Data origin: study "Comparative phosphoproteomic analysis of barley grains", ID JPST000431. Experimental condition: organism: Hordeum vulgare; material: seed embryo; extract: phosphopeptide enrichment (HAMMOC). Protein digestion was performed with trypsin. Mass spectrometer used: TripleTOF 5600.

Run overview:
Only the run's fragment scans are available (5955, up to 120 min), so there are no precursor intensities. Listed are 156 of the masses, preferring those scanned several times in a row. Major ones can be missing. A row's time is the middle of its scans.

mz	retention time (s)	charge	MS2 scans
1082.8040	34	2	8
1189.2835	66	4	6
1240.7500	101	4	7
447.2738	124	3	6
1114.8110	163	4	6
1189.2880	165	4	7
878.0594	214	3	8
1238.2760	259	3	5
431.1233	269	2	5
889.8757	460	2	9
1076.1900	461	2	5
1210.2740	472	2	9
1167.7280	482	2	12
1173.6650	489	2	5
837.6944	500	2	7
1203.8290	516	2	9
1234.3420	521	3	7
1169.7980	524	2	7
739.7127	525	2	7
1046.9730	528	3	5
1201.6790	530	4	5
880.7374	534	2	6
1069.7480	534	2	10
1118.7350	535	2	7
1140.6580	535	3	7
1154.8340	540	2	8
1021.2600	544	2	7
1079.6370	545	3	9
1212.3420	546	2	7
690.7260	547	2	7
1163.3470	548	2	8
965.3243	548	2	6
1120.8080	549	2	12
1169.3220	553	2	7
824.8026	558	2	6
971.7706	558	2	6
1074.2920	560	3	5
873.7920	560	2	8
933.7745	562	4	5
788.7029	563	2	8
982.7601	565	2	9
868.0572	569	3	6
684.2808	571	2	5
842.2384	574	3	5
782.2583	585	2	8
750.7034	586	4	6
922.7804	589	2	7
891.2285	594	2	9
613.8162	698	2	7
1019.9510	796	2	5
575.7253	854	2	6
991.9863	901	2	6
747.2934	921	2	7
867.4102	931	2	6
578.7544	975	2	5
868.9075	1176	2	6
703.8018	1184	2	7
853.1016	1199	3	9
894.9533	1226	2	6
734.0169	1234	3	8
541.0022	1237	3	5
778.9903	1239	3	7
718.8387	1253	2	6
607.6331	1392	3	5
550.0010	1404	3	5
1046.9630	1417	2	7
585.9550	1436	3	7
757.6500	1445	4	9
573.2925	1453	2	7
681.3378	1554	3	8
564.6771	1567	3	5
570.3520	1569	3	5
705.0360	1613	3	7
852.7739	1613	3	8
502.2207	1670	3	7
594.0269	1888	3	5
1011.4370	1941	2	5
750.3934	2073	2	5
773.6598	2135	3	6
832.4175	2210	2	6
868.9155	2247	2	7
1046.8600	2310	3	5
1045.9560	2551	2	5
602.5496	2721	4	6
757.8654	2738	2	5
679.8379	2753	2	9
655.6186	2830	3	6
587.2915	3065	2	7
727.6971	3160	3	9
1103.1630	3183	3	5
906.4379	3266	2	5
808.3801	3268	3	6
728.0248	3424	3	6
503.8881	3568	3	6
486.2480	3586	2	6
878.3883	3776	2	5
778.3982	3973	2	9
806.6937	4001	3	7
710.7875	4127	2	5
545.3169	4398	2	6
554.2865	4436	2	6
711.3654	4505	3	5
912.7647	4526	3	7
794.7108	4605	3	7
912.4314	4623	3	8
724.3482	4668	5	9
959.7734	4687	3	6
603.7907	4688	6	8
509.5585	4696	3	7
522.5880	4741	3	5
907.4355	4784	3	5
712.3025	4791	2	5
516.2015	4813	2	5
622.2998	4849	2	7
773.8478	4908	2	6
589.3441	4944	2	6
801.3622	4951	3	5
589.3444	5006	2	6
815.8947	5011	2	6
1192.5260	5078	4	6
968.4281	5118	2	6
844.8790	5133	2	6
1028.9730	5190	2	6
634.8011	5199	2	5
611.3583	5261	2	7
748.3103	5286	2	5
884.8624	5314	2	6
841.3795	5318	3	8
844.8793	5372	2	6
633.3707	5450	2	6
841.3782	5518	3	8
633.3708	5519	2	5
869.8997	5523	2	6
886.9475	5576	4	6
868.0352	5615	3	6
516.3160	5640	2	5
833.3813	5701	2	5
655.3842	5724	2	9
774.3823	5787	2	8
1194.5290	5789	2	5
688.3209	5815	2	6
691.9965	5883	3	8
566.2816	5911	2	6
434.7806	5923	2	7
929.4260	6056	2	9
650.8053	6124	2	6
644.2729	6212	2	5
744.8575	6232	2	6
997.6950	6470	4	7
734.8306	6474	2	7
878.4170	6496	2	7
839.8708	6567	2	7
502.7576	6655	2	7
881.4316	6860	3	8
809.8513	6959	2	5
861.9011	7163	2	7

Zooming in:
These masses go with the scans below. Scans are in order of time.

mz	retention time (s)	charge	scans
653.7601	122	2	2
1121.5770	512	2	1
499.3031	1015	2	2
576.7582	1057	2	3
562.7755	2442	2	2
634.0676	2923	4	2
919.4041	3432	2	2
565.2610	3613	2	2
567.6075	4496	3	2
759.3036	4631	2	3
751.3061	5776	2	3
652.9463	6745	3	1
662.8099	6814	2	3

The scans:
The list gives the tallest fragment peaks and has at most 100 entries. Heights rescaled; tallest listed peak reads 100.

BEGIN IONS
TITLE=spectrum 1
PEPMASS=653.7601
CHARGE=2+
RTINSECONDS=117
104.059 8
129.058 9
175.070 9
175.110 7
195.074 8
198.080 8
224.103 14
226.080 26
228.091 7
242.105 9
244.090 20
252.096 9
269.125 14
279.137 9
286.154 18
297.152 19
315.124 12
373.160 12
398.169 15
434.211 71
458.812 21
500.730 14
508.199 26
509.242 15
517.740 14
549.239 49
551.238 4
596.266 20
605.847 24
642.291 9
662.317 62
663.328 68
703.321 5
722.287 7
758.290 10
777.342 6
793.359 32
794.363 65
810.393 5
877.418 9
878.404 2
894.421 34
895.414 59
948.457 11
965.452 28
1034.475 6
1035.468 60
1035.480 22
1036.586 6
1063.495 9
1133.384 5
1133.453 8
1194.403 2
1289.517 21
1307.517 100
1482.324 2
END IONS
Best candidate: SSS(+79.97)ATMLDMQR
Conf.: 98%
Identified fragments: 175.070 is b2, 244.090 is b3-H3PO4, 286.154 is y2-NH3, 315.124 is b4-H3PO4, 434.211 is y3, 517.740 is y9-H3PO4++, 549.239 is y4, 662.317 is y5, 758.290 is b7, 793.359 is y6, 894.421 is y7, 965.452 is y8, 1034.475 is y9-H3PO4

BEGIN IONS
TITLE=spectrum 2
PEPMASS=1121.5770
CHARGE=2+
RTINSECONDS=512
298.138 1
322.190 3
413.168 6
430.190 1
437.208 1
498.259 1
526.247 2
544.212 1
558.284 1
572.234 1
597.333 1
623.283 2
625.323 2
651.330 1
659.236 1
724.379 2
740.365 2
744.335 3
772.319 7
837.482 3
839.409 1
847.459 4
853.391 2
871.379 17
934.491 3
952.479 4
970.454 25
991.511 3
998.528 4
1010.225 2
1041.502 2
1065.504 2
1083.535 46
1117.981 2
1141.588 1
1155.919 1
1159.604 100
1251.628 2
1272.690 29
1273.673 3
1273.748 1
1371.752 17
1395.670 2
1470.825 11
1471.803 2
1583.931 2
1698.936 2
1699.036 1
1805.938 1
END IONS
Best candidate: DMPEADIVVLPAGSPVTLDFR
Conf.: 99%
Identified fragments: 298.138 is int(PEA), 322.190 is y2, 413.168 is int(PEAD), 437.208 is y3, 526.247 is int(PEADI), 544.212 is b5, 659.236 is b6, 772.319 is b7, 847.459 is y7, 853.391 is b8-H2O, 871.379 is b8, 934.491 is y8, 970.454 is b9, 991.511 is y9, 998.528 is y19++, 1083.535 is b10, 1141.588 is y11-H2O, 1159.604 is y11, 1251.628 is b12, 1272.690 is y12, 1371.752 is y13, 1395.670 is b14, 1470.825 is y14, 1583.931 is y15, 1698.936 is y16, 1805.938 is b18

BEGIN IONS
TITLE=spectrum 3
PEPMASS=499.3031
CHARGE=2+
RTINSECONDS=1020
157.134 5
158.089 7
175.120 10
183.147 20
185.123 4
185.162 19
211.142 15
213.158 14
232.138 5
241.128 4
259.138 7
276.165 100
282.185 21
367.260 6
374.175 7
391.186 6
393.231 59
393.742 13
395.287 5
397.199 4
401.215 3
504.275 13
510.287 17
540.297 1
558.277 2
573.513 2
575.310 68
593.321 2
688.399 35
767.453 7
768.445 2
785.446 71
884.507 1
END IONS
Best candidate: IVPLAIDTR
Conf.: 99%
Identified fragments: 158.089 is y1-NH3, 175.120 is y1, 183.147 is int(PL-CO), 185.162 is a2, 211.142 is int(PL), 213.158 is b2, 259.138 is y2-NH3, 276.165 is y2, 391.186 is y3, 393.231 is y7++, 504.275 is y4, 510.287 is int(PLAID), 558.277 is y5-NH3, 575.310 is y5, 688.399 is y6, 767.453 is y7-H2O, 785.446 is y7, 884.507 is y8

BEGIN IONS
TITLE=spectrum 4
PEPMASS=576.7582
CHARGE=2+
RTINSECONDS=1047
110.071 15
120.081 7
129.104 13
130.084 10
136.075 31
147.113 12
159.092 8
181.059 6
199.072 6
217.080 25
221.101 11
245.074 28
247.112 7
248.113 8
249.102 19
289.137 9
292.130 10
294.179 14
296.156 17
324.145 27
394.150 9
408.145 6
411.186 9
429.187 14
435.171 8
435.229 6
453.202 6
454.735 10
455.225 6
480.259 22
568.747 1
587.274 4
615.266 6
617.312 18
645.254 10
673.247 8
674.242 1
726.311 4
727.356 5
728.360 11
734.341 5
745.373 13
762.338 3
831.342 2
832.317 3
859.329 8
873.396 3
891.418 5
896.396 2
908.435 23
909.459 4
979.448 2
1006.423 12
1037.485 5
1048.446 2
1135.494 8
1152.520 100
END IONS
Best candidate: DEYQHWFK
Conf.: 99%
Identified fragments: 110.071 is imm. H, 120.081 is imm. F, 130.084 is y1-NH3, 136.075 is imm. Y, 147.113 is y1, 159.092 is imm. W, 217.080 is a2, 245.074 is b2, 292.130 is int(YQ), 294.179 is y2, 324.145 is int(HW), 408.145 is b3, 429.187 is int(YQH), 480.259 is y3, 615.266 is int(YQHW), 617.312 is y4, 645.254 is a5, 673.247 is b5, 728.360 is y5-NH3, 745.373 is y5, 831.342 is a6, 859.329 is b6, 891.418 is y6-NH3, 908.435 is y6, 1006.423 is b7, 1037.485 is y7

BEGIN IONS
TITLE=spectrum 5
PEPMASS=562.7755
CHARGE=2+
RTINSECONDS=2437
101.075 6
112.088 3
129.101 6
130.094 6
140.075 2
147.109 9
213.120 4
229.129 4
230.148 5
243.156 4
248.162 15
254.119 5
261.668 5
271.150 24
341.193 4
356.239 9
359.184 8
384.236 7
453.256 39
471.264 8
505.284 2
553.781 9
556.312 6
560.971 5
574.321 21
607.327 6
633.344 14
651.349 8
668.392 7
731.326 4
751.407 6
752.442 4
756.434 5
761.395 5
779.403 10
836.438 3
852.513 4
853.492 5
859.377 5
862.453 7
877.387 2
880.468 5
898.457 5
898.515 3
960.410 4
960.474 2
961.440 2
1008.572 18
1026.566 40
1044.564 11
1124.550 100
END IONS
Best candidate: GGRLS(+79.97)PTQTK
Conf.: 98%
Identified fragments: 112.088 is imm. R-NH3, 129.101 is y1-H2O, 230.148 is y2-H2O, 243.156 is a3, 248.162 is y2, 271.150 is b3, 356.239 is a4, 384.236 is b4, 453.256 is b5-H3PO4, 553.781 is prec-H2O++, 556.312 is y5-H2O, 574.321 is y5, 651.349 is b7-H3PO4, 731.326 is b7-H2O, 756.434 is y7-H3PO4, 779.403 is b8-H3PO4, 859.377 is b8-H2O, 877.387 is b8, 880.468 is b9-H3PO4, 1124.550 is prec

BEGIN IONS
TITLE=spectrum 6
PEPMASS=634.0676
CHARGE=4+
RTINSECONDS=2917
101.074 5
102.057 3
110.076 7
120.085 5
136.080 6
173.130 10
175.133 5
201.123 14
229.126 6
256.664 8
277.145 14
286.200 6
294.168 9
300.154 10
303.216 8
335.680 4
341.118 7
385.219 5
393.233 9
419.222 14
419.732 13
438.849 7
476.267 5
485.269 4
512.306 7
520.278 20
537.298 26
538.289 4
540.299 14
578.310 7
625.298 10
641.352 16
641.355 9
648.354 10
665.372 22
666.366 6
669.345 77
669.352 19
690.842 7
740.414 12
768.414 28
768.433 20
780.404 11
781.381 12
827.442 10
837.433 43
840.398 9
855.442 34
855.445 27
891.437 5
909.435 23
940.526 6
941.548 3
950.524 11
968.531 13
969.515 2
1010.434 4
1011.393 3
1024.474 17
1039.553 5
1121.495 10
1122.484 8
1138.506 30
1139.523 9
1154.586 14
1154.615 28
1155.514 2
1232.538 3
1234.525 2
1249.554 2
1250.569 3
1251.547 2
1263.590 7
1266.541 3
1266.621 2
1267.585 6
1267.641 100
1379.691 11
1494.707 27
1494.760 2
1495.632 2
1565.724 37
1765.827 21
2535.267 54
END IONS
Best candidate: HRVFEVSLADLQNDEDQAYRK
Conf.: 99%
Identified fragments: 173.130 is int(SL-CO), 201.123 is int(SL), 277.145 is b2-NH3, 294.168 is b2, 300.154 is int(LAD), 303.216 is y2, 393.233 is b3, 419.222 is b7-H2O++, 512.306 is a4, 520.278 is b9++, 540.299 is b4, 641.352 is a5, 648.354 is y5-NH3, 665.372 is y5, 669.345 is b5, 740.414 is a6, 768.414 is b6, 780.404 is y6, 837.433 is b7-H2O, 855.445 is b7, 891.437 is y7-H2O, 909.435 is y7, 950.524 is b8-H2O, 968.531 is b8, 1024.474 is y8, 1039.553 is b9, 1121.495 is y9-NH3, 1138.506 is y9, 1154.586 is b10, 1249.554 is y10-NH3, 1494.707 is y12, 1565.724 is y13, 1765.827 is y15

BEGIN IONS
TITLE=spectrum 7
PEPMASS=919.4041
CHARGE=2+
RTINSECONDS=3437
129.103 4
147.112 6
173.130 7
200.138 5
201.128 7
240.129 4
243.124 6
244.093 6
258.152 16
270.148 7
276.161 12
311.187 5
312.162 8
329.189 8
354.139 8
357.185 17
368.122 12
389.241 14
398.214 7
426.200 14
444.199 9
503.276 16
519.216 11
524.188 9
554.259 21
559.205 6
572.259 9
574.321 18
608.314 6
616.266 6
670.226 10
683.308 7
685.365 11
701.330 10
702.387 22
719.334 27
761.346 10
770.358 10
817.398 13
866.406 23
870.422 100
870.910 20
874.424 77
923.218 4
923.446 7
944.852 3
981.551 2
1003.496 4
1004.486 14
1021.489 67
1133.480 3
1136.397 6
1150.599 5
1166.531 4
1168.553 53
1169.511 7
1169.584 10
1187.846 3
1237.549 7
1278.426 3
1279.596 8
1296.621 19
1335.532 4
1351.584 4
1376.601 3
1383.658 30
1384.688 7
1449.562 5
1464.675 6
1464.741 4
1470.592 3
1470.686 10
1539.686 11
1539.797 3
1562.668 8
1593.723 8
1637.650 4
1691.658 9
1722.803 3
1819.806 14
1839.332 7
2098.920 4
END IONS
Best candidate: SIS(+79.97)SSQFFGDQANLEK
Conf.: 95%
Identified fragments: 129.103 is y1-H2O, 147.112 is y1, 173.130 is a2, 244.093 is int(DQ), 270.148 is b3-H3PO4, 276.161 is y2, 368.122 is b3, 389.241 is y3, 503.276 is y4, 572.259 is b6-H3PO4, 574.321 is y5, 702.387 is y6, 719.334 is b7-H3PO4, 770.358 is y14-H3PO4++, 817.398 is y7, 866.406 is b8-H3PO4, 870.422 is prec-H3PO4++, 874.424 is y8, 1003.496 is y9-H2O, 1004.486 is y9-NH3, 1021.489 is y9, 1166.531 is b11-H3PO4, 1168.553 is y10, 1237.549 is b12-H3PO4, 1279.596 is y11-NH3, 1296.621 is y11, 1335.532 is b12, 1351.584 is b13-H3PO4, 1383.658 is y12, 1449.562 is b13, 1464.675 is b14-H3PO4, 1470.686 is y13, 1539.686 is y14-H3PO4, 1562.668 is b14, 1593.723 is b15-H3PO4

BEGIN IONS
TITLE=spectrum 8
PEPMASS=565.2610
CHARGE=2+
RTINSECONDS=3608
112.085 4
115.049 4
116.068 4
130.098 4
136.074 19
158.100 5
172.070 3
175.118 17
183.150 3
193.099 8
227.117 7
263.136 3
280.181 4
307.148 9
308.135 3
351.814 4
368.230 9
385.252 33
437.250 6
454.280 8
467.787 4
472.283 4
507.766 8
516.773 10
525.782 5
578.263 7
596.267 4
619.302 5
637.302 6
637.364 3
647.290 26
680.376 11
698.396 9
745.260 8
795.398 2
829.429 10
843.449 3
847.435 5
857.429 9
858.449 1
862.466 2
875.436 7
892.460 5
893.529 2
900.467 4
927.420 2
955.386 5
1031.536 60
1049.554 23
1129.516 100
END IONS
Best candidate: GGGYSRS(+79.97)PLR
Conf.: 90%
Lower-ranked matches: GGGYS(+79.97)RSPLR 5%
The fragments leave the site open.
Identified fragments (best match): 112.085 is imm. R-NH3, 115.049 is b2, 136.074 is imm. Y, 172.070 is b3, 175.118 is y1, 368.230 is y3-NH3, 385.252 is y3, 578.263 is b6, 647.290 is b7-H3PO4, 745.260 is b7, 955.386 is b9

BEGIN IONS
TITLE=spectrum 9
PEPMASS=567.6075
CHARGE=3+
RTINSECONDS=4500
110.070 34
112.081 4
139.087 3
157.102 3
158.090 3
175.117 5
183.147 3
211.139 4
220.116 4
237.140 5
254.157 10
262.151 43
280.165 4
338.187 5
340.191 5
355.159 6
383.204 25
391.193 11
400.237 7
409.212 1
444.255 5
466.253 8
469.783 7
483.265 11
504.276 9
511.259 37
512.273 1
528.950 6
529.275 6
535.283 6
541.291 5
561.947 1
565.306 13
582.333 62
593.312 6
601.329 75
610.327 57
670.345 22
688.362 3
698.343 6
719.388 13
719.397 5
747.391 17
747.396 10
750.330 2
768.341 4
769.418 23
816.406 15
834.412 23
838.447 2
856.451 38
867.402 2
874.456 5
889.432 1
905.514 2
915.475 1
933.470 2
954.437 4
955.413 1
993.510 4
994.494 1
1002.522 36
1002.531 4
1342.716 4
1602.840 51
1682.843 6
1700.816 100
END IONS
Best candidate: RPEQVHSVS(+79.97)PIESR
Conf.: 99%
Identified fragments: 110.070 is imm. H, 158.090 is y1-NH3, 175.117 is y1, 254.157 is b2, 262.151 is y2, 355.159 is int(PEQ), 383.204 is b3, 391.193 is y3, 483.265 is a4, 504.276 is y4, 511.259 is b4, 582.333 is a5, 593.312 is b5-NH3, 601.329 is y5, 610.327 is b5, 670.345 is y6-H3PO4, 719.397 is a6, 747.391 is b6, 750.330 is y6-H2O, 768.341 is y6, 769.418 is y7-H3PO4, 816.406 is b7-H2O, 834.412 is b7, 856.451 is y8-H3PO4, 867.402 is y7, 915.475 is b8-H2O, 954.437 is y8, 993.510 is y9-H3PO4, 1002.522 is b9-H3PO4, 1700.816 is prec

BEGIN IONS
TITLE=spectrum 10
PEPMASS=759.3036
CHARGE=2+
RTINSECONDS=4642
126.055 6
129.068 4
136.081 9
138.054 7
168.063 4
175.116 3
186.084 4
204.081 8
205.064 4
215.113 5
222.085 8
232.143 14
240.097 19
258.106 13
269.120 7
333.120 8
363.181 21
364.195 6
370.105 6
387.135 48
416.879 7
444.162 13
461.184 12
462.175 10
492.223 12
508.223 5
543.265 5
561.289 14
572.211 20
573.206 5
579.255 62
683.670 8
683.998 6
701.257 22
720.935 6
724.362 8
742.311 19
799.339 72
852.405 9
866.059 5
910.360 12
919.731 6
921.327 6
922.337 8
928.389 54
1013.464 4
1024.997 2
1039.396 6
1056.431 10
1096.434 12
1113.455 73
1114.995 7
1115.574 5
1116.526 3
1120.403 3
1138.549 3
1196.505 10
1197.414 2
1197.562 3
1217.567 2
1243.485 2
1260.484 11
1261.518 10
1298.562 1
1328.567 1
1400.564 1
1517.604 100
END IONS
Best candidate: EQM(+15.99)GQEGYSEMGR
Conf.: 99%
Identified fragments: 175.116 is y1, 205.064 is int(M(+15.99)G), 215.113 is y2-NH3, 232.143 is y2, 240.097 is b2-H2O, 258.106 is b2, 333.120 is int(QM(+15.99)G), 363.181 is y3, 387.135 is b3-H2O, 444.162 is b4-H2O, 492.223 is y4, 572.211 is b5-H2O, 573.206 is b5-NH3, 579.255 is y5, 701.257 is b6-H2O, 742.311 is y6, 799.339 is y7, 910.360 is y8-H2O, 921.327 is b8-H2O, 922.337 is b8-NH3, 928.389 is y8, 1039.396 is y9-NH3, 1056.431 is y9, 1096.434 is y10-NH3, 1113.455 is y10, 1243.485 is y11-NH3, 1260.484 is y11

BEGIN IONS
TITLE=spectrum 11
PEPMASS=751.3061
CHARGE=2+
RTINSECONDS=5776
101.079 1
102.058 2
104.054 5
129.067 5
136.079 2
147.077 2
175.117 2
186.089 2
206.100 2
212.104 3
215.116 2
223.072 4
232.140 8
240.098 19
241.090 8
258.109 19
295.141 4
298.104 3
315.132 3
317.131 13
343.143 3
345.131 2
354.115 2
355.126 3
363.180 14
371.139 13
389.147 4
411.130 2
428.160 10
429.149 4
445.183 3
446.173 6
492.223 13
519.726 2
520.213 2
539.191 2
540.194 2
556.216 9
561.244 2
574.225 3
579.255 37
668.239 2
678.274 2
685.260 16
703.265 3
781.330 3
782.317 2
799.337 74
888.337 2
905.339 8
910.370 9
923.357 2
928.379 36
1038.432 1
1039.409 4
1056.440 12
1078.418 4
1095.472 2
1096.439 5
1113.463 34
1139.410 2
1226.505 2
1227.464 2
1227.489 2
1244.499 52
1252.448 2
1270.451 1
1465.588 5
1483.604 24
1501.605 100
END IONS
Relative to scan 10, the neutral mass is about 15.99 Da lighter. The peaks in common include that scan's y2, y3, y4, y5, y7, y8, y9 and y10. Shifted by that mass: that scan's y11 to 1244.499.
Best candidate: EQMGQEGYSEMGR
Conf.: 99%
Identified fragments: 104.054 is imm. M, 175.117 is y1, 215.116 is y2-NH3, 232.140 is y2, 240.098 is b2-H2O, 258.109 is b2, 315.132 is int(GQE), 363.180 is y3, 371.139 is b3-H2O, 389.147 is b3, 428.160 is b4-H2O, 429.149 is b4-NH3, 445.183 is int(QMGQ), 446.173 is b4, 492.223 is y4, 519.726 is y9-H2O++, 520.213 is y9-NH3++, 556.216 is b5-H2O, 561.244 is y5-H2O, 574.225 is b5, 579.255 is y5, 678.274 is y12-NH3++, 685.260 is b6-H2O, 703.265 is b6, 781.330 is y7-H2O, 782.317 is y7-NH3, 799.337 is y7, 905.339 is b8-H2O, 910.370 is y8-H2O, 923.357 is b8, 928.379 is y8, 1038.432 is y9-H2O, 1039.409 is y9-NH3, 1056.440 is y9, 1096.439 is y10-NH3, 1113.463 is y10, 1139.410 is b10, 1226.505 is y11-H2O, 1227.489 is y11-NH3, 1244.499 is y11, 1252.448 is b11-H2O, 1270.451 is b11, 1501.605 is prec

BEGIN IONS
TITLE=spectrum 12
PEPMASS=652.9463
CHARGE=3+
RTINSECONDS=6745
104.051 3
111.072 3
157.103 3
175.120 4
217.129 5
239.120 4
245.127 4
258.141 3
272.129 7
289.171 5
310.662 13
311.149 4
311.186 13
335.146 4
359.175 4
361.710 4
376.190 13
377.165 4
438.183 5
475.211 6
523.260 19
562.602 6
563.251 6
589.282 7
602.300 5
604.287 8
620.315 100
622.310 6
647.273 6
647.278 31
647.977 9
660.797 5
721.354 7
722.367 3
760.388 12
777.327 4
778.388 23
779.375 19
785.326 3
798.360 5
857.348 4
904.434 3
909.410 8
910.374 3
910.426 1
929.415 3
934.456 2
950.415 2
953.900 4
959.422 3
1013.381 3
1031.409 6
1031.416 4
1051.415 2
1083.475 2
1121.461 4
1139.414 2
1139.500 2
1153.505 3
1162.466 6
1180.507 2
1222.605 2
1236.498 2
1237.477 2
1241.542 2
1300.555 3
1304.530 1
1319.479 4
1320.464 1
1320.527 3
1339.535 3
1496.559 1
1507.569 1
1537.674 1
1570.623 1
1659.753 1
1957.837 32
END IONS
Best candidate: VGSPT(+79.97)HTNSSMGTPFSNR
Conf.: 30%
Lower-ranked matches: VGS(+79.97)PTHTNSSMGTPFSNR 30%; VGSPTHT(+79.97)NSSMGTPFSNR 20%; VGSPTHTNS(+79.97)SMGTPFSNR 10%
The fragments leave the site open.
Identified fragments (best match): 104.051 is imm. M, 175.120 is y1, 245.127 is int(PF), 272.129 is y2-NH3, 310.662 is y5++, 376.190 is y3, 523.260 is y4, 602.300 is y5-H2O, 620.315 is y5, 647.273 is prec-NH3+++, 721.354 is y6, 760.388 is y7-H2O, 778.388 is y7, 857.348 is y15++, 909.410 is y8, 950.415 is b10-H3PO4, 1083.475 is y10, 1180.507 is y11-NH3, 1319.479 is b13-H2O, 1320.464 is b13-NH3

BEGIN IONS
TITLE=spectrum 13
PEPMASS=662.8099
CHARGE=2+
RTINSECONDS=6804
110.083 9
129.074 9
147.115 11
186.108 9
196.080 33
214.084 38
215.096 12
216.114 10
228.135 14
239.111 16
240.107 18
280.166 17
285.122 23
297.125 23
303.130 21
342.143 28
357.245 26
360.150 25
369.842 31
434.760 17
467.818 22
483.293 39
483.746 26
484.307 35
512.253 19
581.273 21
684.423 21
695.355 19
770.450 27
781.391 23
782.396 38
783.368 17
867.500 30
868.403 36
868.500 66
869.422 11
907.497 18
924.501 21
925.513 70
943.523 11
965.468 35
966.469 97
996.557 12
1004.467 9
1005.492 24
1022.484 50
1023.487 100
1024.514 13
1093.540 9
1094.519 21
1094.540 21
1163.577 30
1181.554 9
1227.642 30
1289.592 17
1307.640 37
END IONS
Best candidate: GSSAGPSSLGS(+79.97)PLK
Conf.: 99%
Identified fragments: 147.115 is y1, 214.084 is b3-H2O, 285.122 is b4-H2O, 303.130 is b4, 342.143 is b5-H2O, 357.245 is y3, 360.150 is b5, 483.293 is y5-H3PO4, 581.273 is y5, 770.450 is y8-H3PO4, 781.391 is y7, 783.368 is b10-H2O, 867.500 is y9-H3PO4, 868.403 is y8, 924.501 is y10-H3PO4, 965.468 is y9, 1004.467 is y10-H2O, 1022.484 is y10, 1093.540 is y11

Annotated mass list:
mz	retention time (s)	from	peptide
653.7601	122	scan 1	SSS(+79.97)ATMLDMQR
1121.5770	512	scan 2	DMPEADIVVLPAGSPVTLDFR
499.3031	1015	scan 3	IVPLAIDTR
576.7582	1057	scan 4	DEYQHWFK
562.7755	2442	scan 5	GGRLS(+79.97)PTQTK
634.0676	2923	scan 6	HRVFEVSLADLQNDEDQAYRK
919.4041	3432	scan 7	SIS(+79.97)SSQFFGDQANLEK
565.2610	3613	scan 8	GGGYSRS(+79.97)PLR (site uncertain)
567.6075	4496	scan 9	RPEQVHSVS(+79.97)PIESR
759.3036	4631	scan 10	EQM(+15.99)GQEGYSEMGR
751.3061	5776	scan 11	EQMGQEGYSEMGR
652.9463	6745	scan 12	VGSPT(+79.97)HTNSSMGTPFSNR (site uncertain)
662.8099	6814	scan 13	GSSAGPSSLGS(+79.97)PLK